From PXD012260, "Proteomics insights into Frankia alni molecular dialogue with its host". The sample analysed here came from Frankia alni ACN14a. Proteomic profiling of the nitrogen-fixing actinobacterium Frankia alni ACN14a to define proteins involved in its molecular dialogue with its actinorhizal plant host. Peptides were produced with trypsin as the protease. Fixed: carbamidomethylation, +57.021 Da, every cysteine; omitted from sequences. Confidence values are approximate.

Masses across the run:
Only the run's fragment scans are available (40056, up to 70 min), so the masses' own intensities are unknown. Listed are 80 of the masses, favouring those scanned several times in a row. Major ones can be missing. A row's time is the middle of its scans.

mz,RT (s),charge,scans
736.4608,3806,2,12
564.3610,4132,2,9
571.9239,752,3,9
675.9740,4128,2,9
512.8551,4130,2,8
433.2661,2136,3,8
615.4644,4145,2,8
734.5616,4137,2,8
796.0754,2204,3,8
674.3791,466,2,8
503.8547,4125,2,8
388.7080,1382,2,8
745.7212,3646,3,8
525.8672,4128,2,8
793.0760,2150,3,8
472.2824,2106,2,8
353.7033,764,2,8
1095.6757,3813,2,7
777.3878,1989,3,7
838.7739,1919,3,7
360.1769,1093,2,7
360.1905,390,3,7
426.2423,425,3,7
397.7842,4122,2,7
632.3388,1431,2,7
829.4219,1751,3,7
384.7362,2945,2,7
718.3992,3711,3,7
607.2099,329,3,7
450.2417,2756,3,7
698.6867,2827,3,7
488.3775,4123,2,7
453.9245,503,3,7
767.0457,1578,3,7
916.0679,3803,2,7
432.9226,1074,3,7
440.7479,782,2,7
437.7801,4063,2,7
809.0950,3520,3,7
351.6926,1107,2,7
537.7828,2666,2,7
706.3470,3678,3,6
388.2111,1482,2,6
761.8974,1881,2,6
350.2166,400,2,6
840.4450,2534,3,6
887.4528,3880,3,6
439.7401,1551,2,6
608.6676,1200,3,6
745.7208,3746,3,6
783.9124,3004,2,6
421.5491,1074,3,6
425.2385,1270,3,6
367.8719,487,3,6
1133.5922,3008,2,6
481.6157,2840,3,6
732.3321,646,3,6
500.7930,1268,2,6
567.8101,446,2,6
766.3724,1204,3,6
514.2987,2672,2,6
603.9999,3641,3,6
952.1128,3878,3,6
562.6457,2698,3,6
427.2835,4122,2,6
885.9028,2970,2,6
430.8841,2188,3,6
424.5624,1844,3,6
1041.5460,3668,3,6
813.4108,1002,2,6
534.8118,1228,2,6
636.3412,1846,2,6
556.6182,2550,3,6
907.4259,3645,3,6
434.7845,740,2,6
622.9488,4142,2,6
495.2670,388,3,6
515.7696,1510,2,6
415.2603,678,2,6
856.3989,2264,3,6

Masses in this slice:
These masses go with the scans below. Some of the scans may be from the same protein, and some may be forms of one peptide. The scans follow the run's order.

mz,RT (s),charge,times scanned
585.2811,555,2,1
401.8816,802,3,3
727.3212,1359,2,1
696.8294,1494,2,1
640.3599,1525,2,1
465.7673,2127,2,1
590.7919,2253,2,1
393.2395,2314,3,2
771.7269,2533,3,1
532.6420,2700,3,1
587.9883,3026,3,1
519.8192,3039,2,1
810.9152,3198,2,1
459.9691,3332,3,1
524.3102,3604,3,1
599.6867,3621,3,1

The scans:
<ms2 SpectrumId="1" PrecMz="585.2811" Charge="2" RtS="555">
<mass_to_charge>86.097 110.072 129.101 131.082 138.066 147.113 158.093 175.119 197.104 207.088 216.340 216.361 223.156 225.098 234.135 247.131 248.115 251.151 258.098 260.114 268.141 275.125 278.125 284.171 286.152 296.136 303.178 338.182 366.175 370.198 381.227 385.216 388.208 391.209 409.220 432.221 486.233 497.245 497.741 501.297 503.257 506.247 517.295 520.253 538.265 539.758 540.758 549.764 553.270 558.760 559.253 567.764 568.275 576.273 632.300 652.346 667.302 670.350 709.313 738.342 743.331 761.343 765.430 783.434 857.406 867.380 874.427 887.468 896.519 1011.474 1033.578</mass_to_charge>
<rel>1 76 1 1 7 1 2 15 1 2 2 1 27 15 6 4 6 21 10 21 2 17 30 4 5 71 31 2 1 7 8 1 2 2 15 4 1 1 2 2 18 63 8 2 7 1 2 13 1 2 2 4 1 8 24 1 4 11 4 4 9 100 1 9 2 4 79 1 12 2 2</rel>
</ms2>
Fragment assignments: y1 +R 175.119; y2 +Q 303.178; y3 +E 432.221; y4 +A 503.257; y5 +E 632.300; y6 +E 761.343; y7 +I 874.427; y8++ +H 506.247; y9++ +S 549.764; b3 +ASH 296.136; b4 +I 409.220; b5 +E 538.265; b6 +E 667.302; b7 +A 738.342; b8 +E 867.380; y1-NH3 158.093; y2-NH3 286.152; y4-NH3 486.233; y6-H2O 743.331; y7-NH3 857.406; y8-H2O++ 497.245; y9-H2O++ 540.758; b3-H2O 278.125; b4-H2O 391.209; b5-H2O 520.253; a2 131.082; a3 268.141; a4 381.227; precursor-H2O++ 576.273; int. SH-CO 197.104; int. SH-H2O 207.088; int. HI-CO 223.156; int. SH 225.098; int. HI 251.151; int. SHI 338.182; immonium L/I 86.097; immonium H 110.072
Ranked matches:
1. ASHIEEAEQR (confident, 99%)

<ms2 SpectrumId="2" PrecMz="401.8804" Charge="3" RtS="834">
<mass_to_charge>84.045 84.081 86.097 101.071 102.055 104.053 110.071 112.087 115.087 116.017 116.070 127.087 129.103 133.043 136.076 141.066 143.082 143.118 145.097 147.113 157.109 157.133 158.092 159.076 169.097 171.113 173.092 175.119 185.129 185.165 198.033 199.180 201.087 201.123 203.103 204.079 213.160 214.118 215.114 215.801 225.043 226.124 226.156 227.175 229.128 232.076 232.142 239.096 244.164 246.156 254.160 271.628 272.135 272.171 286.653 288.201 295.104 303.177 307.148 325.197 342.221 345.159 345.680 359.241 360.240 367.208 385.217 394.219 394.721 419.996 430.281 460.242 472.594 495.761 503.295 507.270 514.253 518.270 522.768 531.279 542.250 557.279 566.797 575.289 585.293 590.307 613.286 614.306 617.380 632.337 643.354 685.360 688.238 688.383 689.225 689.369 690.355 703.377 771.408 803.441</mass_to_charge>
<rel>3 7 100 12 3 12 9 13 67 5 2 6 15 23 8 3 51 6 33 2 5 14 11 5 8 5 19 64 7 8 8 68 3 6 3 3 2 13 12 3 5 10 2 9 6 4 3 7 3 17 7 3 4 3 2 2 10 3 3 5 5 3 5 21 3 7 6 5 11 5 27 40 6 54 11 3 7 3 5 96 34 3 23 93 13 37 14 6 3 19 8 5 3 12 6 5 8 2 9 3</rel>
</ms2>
Fragment assignments: y1 +R 175.119; y6++ 394.721; y7++ +M 460.242; y8++ +A 495.761; y9++ +A 531.279; y10++ +A 566.797; b2 +AA 143.082; b3 +A 214.118; y1-H2O 157.109; y1-NH3 158.092; y5-NH3 643.354; y6-NH3 771.408; y9-NH3++ 522.768; a2 115.087; int. AAAM 345.159; immonium E-H2O 84.045; immonium Q 101.071; immonium E 102.055; immonium M 104.053; immonium R-NH3 112.087
Ranked matches:
1. AAAAMQETVRR (confident, 99%)
Likely also present: RPACGACALAR, 3+, precursor 401.53. Ions: y2 246.156; b2 254.160; b3 325.197; y3 359.241; b5 542.250; y5 590.307; b6 613.286

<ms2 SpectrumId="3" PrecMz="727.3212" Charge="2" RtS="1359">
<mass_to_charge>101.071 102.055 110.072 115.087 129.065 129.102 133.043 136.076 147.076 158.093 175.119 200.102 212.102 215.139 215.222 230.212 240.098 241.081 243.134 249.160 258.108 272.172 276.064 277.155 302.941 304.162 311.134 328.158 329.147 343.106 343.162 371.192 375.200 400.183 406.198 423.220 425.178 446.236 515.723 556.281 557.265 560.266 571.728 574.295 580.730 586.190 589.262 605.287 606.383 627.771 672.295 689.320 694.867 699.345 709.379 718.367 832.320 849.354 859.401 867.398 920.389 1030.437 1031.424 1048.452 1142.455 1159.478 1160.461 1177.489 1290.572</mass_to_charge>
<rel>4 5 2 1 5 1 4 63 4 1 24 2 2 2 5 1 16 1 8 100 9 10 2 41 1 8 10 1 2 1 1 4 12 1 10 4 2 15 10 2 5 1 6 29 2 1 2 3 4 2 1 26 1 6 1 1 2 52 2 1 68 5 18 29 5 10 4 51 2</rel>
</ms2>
Fragment assignments: y1 +R 175.119; y2 +E 304.162; y3 +A 375.200; y4 +A 446.236; y5 +Q 574.295; y6 +D 689.320; y7 +C 849.354; y7++ 425.178; y8 +A 920.389; y9 +Q 1048.452; y10 +E 1177.489; y11 +L 1290.572; b2 +YL 277.155; b3 +E 406.198; y1-NH3 158.093; y5-H2O 556.281; y5-NH3 557.265; y6-NH3 672.295; y7-NH3 832.320; y9-H2O 1030.437; y9-NH3 1031.424; y9-H2O++ 515.723; y10-H2O 1159.478; y10-NH3 1160.461; y10-NH3++ 580.730; a2 249.160; int. QA 200.102; int. LE-CO 215.139; int. EQ-H2O 240.098; int. LE 243.134; int. EQ 258.108; int. CD 276.064; int. EQA-H2O 311.134; int. EQA 329.147; int. LEQ 371.192; int. QAAE 400.183; immonium Q 101.071; immonium E 102.055; immonium C(cam) 133.043; immonium Y 136.076
Ranked matches:
1. YLEQACDQAAER (confident, 99%)

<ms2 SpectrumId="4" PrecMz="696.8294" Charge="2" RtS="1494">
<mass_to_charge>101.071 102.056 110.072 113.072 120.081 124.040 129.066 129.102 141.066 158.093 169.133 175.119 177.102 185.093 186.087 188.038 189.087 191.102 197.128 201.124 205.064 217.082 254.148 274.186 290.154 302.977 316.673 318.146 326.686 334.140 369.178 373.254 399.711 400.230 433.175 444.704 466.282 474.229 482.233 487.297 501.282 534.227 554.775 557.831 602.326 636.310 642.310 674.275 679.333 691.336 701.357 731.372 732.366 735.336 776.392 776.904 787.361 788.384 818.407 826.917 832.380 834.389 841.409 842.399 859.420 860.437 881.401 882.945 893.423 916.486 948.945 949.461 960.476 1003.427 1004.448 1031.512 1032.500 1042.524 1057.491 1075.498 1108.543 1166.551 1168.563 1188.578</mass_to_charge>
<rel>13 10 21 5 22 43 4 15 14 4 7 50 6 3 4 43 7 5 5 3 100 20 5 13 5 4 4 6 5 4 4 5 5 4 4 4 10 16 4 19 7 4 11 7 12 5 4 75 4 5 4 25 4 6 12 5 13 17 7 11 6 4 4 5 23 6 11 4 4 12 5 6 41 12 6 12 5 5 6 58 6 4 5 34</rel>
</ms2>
Fragment assignments: y1 +R 175.119; y2 +V 274.186; y3 +V 373.254; y4 +N 487.297; y5 +D 602.326; y6 +E 731.372; y7 +Q 859.420; y8 +T 960.476; y9 +D 1075.498; y10 +I 1188.578; b2 +GM[Oxidation] 205.064; b3 +I 318.146; b4 +D 433.175; b5 +T 534.227; y1-NH3 158.093; y7-H2O 841.409; y7-NH3 842.399; y9-H2O 1057.491; b2-CH4SO 141.066; b3-CH4SO 254.148; b4-CH4SO 369.178; a3 290.154; immonium Q 101.071; immonium E 102.056
Ranked matches:
1. GM[Oxidation]IDTQEDNVVR (probable, 90%)

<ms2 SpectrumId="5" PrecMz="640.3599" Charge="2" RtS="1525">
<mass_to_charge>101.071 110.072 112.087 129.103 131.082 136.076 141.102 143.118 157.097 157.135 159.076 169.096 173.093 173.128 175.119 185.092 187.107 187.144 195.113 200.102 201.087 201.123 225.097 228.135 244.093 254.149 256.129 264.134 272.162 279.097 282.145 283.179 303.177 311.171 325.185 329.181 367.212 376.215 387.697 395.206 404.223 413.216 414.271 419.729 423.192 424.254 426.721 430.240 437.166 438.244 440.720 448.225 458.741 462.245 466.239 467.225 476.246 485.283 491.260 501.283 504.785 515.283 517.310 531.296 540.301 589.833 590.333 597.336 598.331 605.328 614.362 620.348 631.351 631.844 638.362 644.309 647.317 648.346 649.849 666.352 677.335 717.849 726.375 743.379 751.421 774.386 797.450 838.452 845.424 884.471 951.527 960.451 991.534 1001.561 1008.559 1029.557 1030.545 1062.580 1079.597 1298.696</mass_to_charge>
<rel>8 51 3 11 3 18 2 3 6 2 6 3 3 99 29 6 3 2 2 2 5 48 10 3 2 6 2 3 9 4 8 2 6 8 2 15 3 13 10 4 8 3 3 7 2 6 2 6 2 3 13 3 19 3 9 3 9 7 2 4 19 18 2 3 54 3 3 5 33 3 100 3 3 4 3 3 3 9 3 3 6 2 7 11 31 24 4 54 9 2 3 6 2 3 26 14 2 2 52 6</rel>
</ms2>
Fragment assignments: y1 +R 175.119; y3 +GA 303.177; y4 +T 404.223; y5 +L 517.310; y6 +P 614.362; y7 +H 751.421; y7++ 376.215; y8 +S 838.452; y8++ 419.729; y9 +L 951.527; y10 +G 1008.559; y10++ 504.785; y11 +A 1079.597; y11++ 540.301; y12++ +V 589.833; b2 +TV 201.123; b3 +A 272.162; b4 +G 329.181; b7 +LSH 666.352; y6-NH3 597.336; y7-H2O++ 367.212; y10-NH3 991.534; y11-NH3 1062.580; y11-H2O++ 531.296; b3-H2O 254.149; b4-H2O 311.171; b5-H2O 424.254; b7-H2O 648.346; a2 173.128; a7 638.362; precursor-H2O++ 631.351; precursor-NH3++ 631.844; int. TG-CO 131.082; int. TG 159.076; int. SH 225.097; int. VAG 228.135; int. GLSH 395.206; immonium H 110.072; immonium R-NH3 112.087; y12++ 13C 590.333
Ranked matches:
1. TVAGLSHPLTGAR (confident, 99%)

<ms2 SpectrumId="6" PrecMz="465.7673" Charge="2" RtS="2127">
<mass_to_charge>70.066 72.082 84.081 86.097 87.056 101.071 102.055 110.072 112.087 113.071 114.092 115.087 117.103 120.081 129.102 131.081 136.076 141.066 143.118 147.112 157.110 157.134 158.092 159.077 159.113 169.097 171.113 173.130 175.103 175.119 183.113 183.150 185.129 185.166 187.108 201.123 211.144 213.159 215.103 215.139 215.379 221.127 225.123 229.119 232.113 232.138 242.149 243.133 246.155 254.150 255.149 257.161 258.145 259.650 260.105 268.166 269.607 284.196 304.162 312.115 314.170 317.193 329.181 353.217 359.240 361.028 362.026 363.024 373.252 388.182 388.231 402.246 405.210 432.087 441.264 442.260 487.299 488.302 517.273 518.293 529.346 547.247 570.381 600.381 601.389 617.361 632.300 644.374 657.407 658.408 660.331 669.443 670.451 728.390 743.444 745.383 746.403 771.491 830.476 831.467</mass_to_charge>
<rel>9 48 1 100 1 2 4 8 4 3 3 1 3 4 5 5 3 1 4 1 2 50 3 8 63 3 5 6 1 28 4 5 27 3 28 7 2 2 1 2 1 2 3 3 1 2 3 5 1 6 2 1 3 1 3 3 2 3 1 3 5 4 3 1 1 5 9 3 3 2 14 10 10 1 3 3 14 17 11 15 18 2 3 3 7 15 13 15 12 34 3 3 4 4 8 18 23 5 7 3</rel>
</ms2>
Fragment assignments: y1 +R 175.119; y2 +E 304.162; y3 +T 405.210; y4 +L 518.293; y4++ 259.650; y5 +V 617.361; y6 +E 746.403; b2 +AL 185.129; b3 +E 314.170; y1-H2O 157.110; y1-NH3 158.092; y3-NH3 388.182; y6-H2O 728.390; a2 157.134; immonium V 72.082; immonium L/I 86.097; immonium E 102.055; immonium R-NH3 112.087
Ranked matches:
1. ALEVLTER (confident, 99%)
Likely also present: ASLGLVAAAR, 2+, precursor 464.78. Ions: b2 159.077; y2 246.155; y3 317.193; b4 329.181; y4 388.231; y5 487.299; y6 600.381; y7 657.407

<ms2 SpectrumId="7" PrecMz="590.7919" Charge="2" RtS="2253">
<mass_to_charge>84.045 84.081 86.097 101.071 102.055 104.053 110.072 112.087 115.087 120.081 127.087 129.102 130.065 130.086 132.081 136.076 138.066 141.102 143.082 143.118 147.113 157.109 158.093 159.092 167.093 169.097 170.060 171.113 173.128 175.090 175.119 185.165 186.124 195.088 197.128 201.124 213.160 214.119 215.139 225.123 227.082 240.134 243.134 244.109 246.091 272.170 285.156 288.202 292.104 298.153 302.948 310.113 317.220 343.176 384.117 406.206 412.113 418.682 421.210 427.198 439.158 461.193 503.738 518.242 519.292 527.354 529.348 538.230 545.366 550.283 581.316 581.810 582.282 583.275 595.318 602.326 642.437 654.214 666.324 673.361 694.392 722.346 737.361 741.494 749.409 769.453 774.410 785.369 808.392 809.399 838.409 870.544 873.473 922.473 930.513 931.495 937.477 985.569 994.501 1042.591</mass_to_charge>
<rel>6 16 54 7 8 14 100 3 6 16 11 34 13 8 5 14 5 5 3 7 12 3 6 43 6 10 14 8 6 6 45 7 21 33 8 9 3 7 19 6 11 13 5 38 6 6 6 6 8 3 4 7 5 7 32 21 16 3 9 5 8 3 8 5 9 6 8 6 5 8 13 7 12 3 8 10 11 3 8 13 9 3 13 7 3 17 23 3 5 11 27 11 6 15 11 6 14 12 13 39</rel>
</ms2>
Fragment assignments: y1 +R 175.119; y4 +GSS 406.206; y5 +I 519.292; y6 +M[Oxidation] 666.324; y7 +A 737.361; y8 +T 838.409; y9 +V 937.477; y10 +G 994.501; b2 +WG 244.109; b3 +V 343.176; y1-H2O 157.109; y1-NH3 158.093; y6-CH4SO 602.326; y7-CH4SO 673.361; y8-CH4SO 774.410; precursor-NH3++ 582.282; immonium L/I 86.097; immonium M 104.053; immonium R-NH3 112.087; immonium W 159.092
Ranked matches:
1. WGVTAM[Oxidation]IGSSR (confident, 99%)
Likely also present: HGDEVIAVLAR, 2+, precursor 590.33. Ions: b2 195.088; b3 310.113; b4 439.158; y5 529.348; b5 538.230; b7 722.346; y7 741.494; y8 870.544; y9 985.569; y10 1042.591

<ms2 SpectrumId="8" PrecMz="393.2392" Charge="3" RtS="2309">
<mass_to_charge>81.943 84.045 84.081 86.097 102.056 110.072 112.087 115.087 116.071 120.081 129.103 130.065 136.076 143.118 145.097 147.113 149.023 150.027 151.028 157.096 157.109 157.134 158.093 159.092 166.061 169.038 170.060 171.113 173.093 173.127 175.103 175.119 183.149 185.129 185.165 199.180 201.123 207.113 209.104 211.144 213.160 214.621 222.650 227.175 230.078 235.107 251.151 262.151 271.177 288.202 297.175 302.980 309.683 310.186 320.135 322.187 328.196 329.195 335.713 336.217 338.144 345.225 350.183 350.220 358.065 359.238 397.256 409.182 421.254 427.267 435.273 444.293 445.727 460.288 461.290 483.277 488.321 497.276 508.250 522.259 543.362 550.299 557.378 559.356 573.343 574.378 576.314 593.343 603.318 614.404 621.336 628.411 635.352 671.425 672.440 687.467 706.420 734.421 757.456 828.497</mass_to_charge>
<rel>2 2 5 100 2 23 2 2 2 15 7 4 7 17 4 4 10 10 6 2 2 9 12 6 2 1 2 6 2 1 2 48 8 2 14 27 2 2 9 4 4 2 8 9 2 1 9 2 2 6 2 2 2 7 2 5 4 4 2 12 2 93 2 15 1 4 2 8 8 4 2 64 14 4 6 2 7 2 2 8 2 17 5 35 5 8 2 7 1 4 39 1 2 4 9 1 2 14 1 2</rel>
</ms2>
Fragment assignments: y1 +R 175.119; y2 +L 288.202; y3 +G 345.225; y4 +V 444.293; y4++ 222.650; y5 +L 557.378; y6 +A 628.411; y7 +E 757.456; y8 +A 828.497; y9++ +H 483.277; b2 +VL 213.160; b3 +H 350.220; b4 +A 421.254; b5 +E 550.299; b6 +A 621.336; b7 +L 734.421; y1-H2O 157.109; y1-NH3 158.093; y2-NH3 271.177; y3-NH3 328.196; y4-NH3 427.267; a2 185.165; a6 593.343; a7 706.420; int. VG-CO 129.103; int. GL-CO 143.118; int. VG 157.096; int. AL-CO 157.134; int. GL 171.113; int. AL 185.129; int. HA 209.104; int. LH 251.151; int. HAE-H2O 320.135; int. LHA 322.187; int. HAE 338.144; int. HAEA 409.182; immonium E-H2O 84.045; immonium L/I 86.097; immonium E 102.056; immonium H 110.072; immonium R-NH3 112.087
Ranked matches:
1. VLHAEALVGLR (confident, 99%)

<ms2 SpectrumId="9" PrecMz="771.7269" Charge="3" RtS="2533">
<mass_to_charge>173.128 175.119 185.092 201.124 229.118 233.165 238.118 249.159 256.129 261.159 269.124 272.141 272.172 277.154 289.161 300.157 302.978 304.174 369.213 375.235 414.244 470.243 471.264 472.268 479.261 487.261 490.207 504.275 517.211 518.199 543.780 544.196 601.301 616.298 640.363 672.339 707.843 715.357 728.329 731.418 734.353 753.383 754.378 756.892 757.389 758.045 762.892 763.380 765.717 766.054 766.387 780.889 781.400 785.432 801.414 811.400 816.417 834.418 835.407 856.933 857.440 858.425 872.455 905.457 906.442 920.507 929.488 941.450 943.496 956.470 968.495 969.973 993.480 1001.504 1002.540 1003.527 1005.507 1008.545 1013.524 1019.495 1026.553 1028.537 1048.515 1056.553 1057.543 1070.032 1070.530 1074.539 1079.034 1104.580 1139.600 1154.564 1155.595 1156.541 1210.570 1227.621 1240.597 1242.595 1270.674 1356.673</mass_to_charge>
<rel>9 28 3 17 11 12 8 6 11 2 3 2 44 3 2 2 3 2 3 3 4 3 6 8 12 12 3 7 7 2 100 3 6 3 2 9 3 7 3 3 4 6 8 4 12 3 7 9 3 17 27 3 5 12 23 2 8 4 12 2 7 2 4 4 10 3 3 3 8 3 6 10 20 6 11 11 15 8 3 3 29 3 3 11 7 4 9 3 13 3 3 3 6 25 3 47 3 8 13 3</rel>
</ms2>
Fragment assignments: y1 +R 175.119; y3 +VT 375.235; y4 +E 504.275; y7 +PAE 801.414; y8++ +R 479.261; y9++ +E 543.780; y15++ 856.933; y18++ +PAE 1005.507; y19++ +F 1079.034; b2 +RF 304.174; b4 +PA 472.268; b5 +E 601.301; b6 +A 672.339; b7 +L 785.432; b9 +PM 1013.524; b11 +VD 1227.621; b12 +E 1356.673; b13++ +R 756.892; b16++ +PAE 905.457; b17++ +E 969.973; b18++ +V 1019.495; b19++ +T 1070.032; y5-NH3 616.298; y12-NH3++ 707.843; y19-NH3++ 1070.530; b11-NH3 1210.570; precursor-H2O+++ 765.717; precursor-NH3+++ 766.054; precursor-NH3+++ 13C 766.387
Ranked matches:
1. RFPAEALPMVDERPAEEVTR (confident, 99%)

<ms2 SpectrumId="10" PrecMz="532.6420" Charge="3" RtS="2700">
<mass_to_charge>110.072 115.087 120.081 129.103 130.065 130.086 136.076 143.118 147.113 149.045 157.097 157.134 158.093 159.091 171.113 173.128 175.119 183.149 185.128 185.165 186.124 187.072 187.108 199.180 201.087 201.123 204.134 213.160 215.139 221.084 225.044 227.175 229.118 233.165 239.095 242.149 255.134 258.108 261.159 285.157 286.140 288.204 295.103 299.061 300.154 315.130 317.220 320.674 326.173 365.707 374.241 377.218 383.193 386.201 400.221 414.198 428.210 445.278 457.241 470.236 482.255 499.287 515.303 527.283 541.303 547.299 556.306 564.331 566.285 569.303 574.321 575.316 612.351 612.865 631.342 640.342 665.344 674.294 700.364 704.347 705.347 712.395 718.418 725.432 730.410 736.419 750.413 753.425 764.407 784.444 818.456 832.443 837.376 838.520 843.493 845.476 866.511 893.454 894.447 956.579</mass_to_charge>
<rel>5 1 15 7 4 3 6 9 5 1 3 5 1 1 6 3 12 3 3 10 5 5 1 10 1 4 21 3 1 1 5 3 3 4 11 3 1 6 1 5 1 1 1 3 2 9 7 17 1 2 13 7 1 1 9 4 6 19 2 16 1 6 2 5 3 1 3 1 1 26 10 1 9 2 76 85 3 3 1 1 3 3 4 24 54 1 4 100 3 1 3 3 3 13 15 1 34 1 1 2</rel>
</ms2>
Fragment assignments: y1 +K 147.113; y2 +G 204.134; y3 +I 317.220; y4 +G 374.241; y5 +A 445.278; y6 +E 574.321; y7 +G 631.342; y8 +V 730.410; y8++ 365.707; y9 +I 843.493; y10 +L 956.579; b4 470.236; b5 +V 569.303; b5++ 285.157; b6 +A 640.342; b6++ 320.674; b7 +L 753.425; b7++ 377.218; b8 +I 866.511; y1-H2O 129.103; y1-NH3 130.086; y2-H2O 186.124; y2-NH3 187.108; y6-H2O 556.306; y8-H2O 712.395; a6 612.351; a7 725.432; a8 838.520; int. VA-CO 143.118; int. VG 157.097; int. AL-CO 157.134; int. VA 171.113; int. AL 185.128; int. IV-CO 185.165; int. GE 187.072; int. LI-CO 199.180; int. EA 201.087; int. EV-CO 201.123; int. IV 213.160; int. LI 227.175; int. EV 229.118; int. AGI 242.149; int. GEA 258.108; int. VGE 286.140; int. EVA 300.154; int. GEAG 315.130; int. PEV 326.173
Ranked matches:
1. RSPEVALIVGEAGIGK (confident, 99%)

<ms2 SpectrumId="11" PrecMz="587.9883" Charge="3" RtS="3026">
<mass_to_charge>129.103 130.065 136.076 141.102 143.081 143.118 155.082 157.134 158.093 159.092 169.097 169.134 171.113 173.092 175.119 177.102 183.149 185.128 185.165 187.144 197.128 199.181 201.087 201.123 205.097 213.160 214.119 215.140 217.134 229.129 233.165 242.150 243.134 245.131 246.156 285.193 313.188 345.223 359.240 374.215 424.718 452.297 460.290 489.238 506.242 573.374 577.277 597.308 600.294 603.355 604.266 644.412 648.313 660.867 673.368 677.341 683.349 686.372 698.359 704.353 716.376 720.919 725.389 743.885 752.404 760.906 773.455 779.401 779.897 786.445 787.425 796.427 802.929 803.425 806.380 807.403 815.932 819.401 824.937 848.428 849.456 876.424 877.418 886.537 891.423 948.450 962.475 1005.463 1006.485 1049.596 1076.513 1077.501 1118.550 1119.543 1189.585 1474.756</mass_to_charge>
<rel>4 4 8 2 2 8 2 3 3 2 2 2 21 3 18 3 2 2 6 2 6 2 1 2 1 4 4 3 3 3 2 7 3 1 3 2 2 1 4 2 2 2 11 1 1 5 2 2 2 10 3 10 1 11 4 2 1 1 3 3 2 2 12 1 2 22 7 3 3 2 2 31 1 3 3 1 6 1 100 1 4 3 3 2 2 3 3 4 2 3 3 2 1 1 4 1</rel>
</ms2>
Fragment assignments: y1 +R 175.119; y2 +A 246.156; y3 +I 359.240; y4 +T 460.290; y5 +L 573.374; y6 +A 644.412; y7 +E 773.455; y8 +L 886.537; y9 +Y 1049.596; y10++ +R 603.355; y11++ +D 660.867; y12++ +E 725.389; y13++ +A 760.906; y14++ +A 796.427; y15++ +G 824.937; b2 +IG 171.113; b3 +A 242.150; b4 +A 313.188; b8 876.424; b10 +LE 1118.550; b11 +A 1189.585; y1-NH3 158.093; y2-NH3 229.129; y14-H2O++ 787.425; y15-H2O++ 815.932; a2 143.118; a4 285.193; a8 848.428; int. AA 143.081; int. AL-CO 157.134; int. AE-CO 173.092; int. AL 185.128; int. LT-CO 187.144; int. LT-H2O 197.128; int. AE 201.087; int. LT 215.140; int. LE 243.134; immonium Y 136.076
Ranked matches:
1. IGAAEDRYLEALTIAR (confident, 99%)

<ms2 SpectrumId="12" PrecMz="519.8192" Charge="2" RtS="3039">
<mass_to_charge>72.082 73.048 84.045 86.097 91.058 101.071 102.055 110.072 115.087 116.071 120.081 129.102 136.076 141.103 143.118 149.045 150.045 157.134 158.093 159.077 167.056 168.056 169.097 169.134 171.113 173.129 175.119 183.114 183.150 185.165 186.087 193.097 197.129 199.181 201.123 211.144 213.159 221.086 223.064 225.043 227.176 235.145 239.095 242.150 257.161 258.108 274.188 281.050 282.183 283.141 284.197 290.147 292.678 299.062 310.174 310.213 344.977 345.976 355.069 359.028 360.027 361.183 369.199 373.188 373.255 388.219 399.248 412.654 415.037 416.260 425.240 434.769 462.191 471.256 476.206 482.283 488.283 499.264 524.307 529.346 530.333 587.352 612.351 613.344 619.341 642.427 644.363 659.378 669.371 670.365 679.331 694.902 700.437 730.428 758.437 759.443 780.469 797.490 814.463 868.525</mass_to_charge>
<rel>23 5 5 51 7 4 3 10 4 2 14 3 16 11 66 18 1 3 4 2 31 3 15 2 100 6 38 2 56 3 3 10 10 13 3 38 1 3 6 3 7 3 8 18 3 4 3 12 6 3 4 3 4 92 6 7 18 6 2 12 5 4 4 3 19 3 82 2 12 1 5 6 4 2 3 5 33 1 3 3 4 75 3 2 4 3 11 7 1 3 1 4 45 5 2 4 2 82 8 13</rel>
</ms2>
Fragment assignments: y1 +R 175.119; y2 +V 274.188; y3 +V 373.255; y4 +D 488.283; y5 +V 587.352; y6 +L 700.437; y7 +P 797.490; y7++ 399.248; y8 +A 868.525; y8++ 434.769; b2 +GL 171.113; b3 +A 242.150; y1-NH3 158.093; y2-NH3 257.161; y4-NH3 471.256; y7-NH3 780.469; a2 143.118; int. AP-CO 141.103; int. AP 169.097; int. PL-CO 183.150; int. LV-CO 185.165; int. PL 211.144; int. LV 213.159; int. LAP 282.183; int. PLV 310.213; int. PLVD 425.240; int. PLVDV 524.307; immonium V 72.082; immonium L/I 86.097
Ranked matches:
1. GLAPLVDVVR (confident, 99%)

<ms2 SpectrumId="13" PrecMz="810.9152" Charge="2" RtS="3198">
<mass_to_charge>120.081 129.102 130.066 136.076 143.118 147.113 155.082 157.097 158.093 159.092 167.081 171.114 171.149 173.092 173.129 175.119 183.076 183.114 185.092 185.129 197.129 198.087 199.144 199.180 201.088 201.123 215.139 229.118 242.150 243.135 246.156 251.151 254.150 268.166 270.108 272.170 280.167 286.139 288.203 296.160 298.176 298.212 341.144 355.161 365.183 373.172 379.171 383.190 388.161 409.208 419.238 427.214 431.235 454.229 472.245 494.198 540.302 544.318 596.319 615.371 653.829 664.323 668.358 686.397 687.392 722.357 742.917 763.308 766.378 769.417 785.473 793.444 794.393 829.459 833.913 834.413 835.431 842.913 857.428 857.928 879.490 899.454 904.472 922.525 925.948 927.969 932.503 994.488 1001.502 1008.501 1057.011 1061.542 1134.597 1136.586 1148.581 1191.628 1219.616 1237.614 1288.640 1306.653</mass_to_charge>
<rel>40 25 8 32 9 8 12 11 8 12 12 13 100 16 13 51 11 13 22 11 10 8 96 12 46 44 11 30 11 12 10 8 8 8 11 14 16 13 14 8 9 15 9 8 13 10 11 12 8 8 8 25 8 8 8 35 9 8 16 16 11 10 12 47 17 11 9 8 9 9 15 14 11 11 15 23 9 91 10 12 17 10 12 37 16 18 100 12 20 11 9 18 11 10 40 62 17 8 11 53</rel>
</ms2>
Fragment assignments: y1 +R 175.119; y2 +P 272.170; y3 +F 419.238; y8 932.503; y9 +E 1061.542; y10 +S 1148.581; y11 +A 1219.616; y12 +S 1306.653; y12++ 653.829; b2 +EA 201.088; b5 +LSA 472.245; y1-NH3 158.093; y12-H2O 1288.640; b2-H2O 183.076; b3-H2O 296.160; b4-H2O 383.190; b5-H2O 454.229; a2 173.092; immonium F 120.081
Ranked matches:
1. EALSASEPATLMFPR selected as M+1 (confident, 99%)

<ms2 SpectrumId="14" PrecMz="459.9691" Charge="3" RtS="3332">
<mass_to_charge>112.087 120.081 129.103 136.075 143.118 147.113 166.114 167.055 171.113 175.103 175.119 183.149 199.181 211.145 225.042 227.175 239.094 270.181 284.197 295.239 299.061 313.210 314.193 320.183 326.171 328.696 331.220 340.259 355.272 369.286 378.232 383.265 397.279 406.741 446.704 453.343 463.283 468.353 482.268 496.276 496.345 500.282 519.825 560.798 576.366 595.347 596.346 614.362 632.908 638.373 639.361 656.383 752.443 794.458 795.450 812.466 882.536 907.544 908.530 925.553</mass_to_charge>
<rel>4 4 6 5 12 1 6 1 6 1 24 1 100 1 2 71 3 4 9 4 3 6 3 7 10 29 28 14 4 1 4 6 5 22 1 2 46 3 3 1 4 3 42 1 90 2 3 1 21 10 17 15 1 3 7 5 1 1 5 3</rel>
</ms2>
Fragment assignments: y1 +R 175.119; y2 +R 331.220; y2++ 166.114; y5 +PLD 656.383; y5++ 328.696; y6++ +V 378.232; y7 +G 812.466; y7++ 406.741; y8 +L 925.553; y8++ 463.283; y9++ +L 519.825; y10++ +L 576.366; y11++ +L 632.908; b2 +LL 227.175; b3 +L 340.259; b4 +L 453.343; y2-H2O 313.210; y2-NH3 314.193; y5-H2O 638.373; y5-NH3 639.361; y5-NH3++ 320.183; y7-H2O 794.458; y7-NH3 795.450; y8-H2O 907.544; y8-NH3 908.530; a2 199.181; int. LG-CO 143.118; int. LG 171.113; int. PL-CO 183.149; int. PL 211.145; int. LGV 270.181; int. LLG 284.197; int. PLD 326.171; int. LLGV 383.265; int. LLLG 397.279; int. PLDR 482.268; immonium R-NH3 112.087
Ranked matches:
1. LLLLLGVPLDRR (confident, 99%)

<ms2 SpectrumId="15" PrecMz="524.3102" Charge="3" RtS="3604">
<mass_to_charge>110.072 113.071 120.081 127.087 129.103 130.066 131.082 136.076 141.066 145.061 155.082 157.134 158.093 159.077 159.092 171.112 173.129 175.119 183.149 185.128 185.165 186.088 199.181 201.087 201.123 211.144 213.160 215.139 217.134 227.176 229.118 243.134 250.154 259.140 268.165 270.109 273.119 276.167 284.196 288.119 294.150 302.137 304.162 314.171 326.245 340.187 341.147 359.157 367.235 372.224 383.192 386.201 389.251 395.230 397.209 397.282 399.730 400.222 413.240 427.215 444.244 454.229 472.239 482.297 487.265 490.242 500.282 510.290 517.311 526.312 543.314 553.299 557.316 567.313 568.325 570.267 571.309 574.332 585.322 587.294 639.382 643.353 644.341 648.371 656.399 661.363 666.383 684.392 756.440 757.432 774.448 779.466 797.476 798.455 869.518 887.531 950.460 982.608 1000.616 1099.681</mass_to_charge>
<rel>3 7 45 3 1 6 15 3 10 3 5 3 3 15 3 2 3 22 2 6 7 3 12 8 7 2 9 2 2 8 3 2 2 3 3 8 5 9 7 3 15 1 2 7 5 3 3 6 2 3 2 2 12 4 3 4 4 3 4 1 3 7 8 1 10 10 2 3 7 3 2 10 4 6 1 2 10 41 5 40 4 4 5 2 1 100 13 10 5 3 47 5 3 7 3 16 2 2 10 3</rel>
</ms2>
Fragment assignments: y1 +R 175.119; y2 +T 276.167; y3 +L 389.251; y4 +Q 517.311; y5 +G 574.332; y6 +S 661.363; y7 +L 774.448; y8 +L 887.531; y9 +L 1000.616; y10 +V 1099.681; b2 +GT 159.077; b3 +E 288.119; b4 +A 359.157; b5 +L 472.239; b6 +V 571.309; b7 +L 684.392; b8 +L 797.476; y1-NH3 158.093; y2-NH3 259.140; y3-NH3 372.224; y4-NH3 500.282; y4-H2O++ 250.154; y6-H2O 643.353; y6-NH3 644.341; y7-H2O 756.440; y8-H2O 869.518; y9-H2O 982.608; b2-H2O 141.066; b3-H2O 270.109; b4-H2O 341.147; b5-H2O 454.229; b6-H2O 553.299; b7-H2O 666.383; b8-H2O 779.466; a2 131.082; a5 444.244; a6 543.314; a7 656.399; int. SG 145.061; int. AL-CO 157.134; int. LS-CO 173.129; int. AL 185.128; int. LV-CO 185.165; int. GQ 186.088; int. LL-CO 199.181; int. EA 201.087; int. LS 201.123; int. LV 213.160; int. LT 215.139; int. LL 227.176; int. SGQ 273.119; int. ALV 284.196; int. TEA 302.137; int. EAL 314.171; int. LVL 326.245; int. LSGQ 386.201; int. ALVL 397.282; int. GQLT 400.222; int. EALV 413.240
Ranked matches:
1. GTEALVLLLSGQLTR (confident, 99%)

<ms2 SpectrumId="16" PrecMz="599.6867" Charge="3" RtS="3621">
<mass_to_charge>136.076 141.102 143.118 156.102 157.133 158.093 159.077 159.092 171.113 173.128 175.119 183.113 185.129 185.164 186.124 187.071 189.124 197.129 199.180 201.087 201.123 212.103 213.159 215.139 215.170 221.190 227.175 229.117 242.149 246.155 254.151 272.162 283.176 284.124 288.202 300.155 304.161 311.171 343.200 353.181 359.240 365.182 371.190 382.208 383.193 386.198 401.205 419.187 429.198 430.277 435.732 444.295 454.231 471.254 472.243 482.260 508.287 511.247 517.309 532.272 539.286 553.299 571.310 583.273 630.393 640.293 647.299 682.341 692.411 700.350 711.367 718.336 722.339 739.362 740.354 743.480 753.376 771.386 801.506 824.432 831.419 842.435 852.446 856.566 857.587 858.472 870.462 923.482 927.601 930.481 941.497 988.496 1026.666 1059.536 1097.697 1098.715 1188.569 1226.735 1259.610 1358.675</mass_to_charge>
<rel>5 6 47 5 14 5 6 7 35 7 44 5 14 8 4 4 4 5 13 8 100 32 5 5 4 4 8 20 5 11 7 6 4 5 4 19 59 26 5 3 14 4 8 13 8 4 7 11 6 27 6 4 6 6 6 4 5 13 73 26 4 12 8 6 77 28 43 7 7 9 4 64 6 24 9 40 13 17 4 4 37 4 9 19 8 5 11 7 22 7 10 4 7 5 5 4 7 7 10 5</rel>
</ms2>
Fragment assignments: y1 +R 175.119; y2 +A 246.155; y3 +L 359.240; y4 +A 430.277; y5 +S 517.309; y6 +L 630.393; y7 +L 743.480; y8 +L 856.566; y9 +A 927.601; y10 +V 1026.666; y11 +A 1097.697; y12 +E 1226.735; b2 +AV 171.113; b3 +E 300.155; b4 +A 371.190; b5 +T 472.243; b6 +V 571.310; b7 +E 700.350; b8 +A 771.386; b9 +V 870.462; b10 +A 941.497; y1-NH3 158.093; b4-H2O 353.181; b5-H2O 454.231; b6-H2O 553.299; b7-H2O 682.341; b8-H2O 753.376; b9-H2O 852.446; b10-H2O 923.482; a2 143.118; a3 272.162; a4 343.200; int. AL-CO 157.133; int. SA 159.077; int. TV-CO 173.128; int. TV-H2O 183.113; int. AL 185.129; int. LL-CO 199.180; int. EA 201.087; int. TV 201.123; int. LL 227.175; int. VE 229.117; int. AVA 242.149; int. VEAT 401.205
Ranked matches:
1. AVEATVEAVALLLSALAR (confident, 99%)

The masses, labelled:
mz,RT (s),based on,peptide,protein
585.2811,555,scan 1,ASHIEEAEQR,Adenylate cyclase (Q0RBK6)
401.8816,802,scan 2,AAAAMQETVRR,Adenylate cyclase (Q0RBK6)
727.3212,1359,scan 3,YLEQACDQAAER,Adenylate cyclase (Q0RBK6)
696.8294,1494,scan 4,GM[Oxidation]IDTQEDNVVR,Adenylate cyclase (Q0RBK6)
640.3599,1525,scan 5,TVAGLSHPLTGAR,Adenylate cyclase (Q0RBK6)
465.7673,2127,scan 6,ALEVLTER,Adenylate cyclase (Q0RBK6)
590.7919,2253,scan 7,WGVTAM[Oxidation]IGSSR,Adenylate cyclase (Q0RBK6)
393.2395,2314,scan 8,VLHAEALVGLR,Adenylate cyclase (Q0RBK6)
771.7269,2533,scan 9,RFPAEALPMVDERPAEEVTR,Adenylate cyclase (Q0RBK6)
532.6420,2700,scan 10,RSPEVALIVGEAGIGK,Adenylate cyclase (Q0RBK6)
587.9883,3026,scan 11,IGAAEDRYLEALTIAR,Adenylate cyclase (Q0RBK6)
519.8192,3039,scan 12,GLAPLVDVVR,Adenylate cyclase (Q0RBK6)
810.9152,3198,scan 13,EALSASEPATLMFPR selected as M+1,Adenylate cyclase (Q0RBK6)
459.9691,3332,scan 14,LLLLLGVPLDRR,Adenylate cyclase (Q0RBK6)
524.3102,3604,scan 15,GTEALVLLLSGQLTR,Adenylate cyclase (Q0RBK6)
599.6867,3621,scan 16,AVEATVEAVALLLSALAR,Adenylate cyclase (Q0RBK6)

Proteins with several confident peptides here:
- Scans 1, 2, 3, 4, 5, 6, 7, 8, 9, 10, 11, 12, 13, 14, 15 and 16: 16 peptides of Adenylate cyclase (FRAAL6555, Q0RBK6). These scans cover residues 122-132, 265-280, 312-321, 342-354, 363-374, 389-416, 582-609, 652-662, 730-752, 830-845, 898-912, 996-1007 and 1080-1094 of its 1282 residues.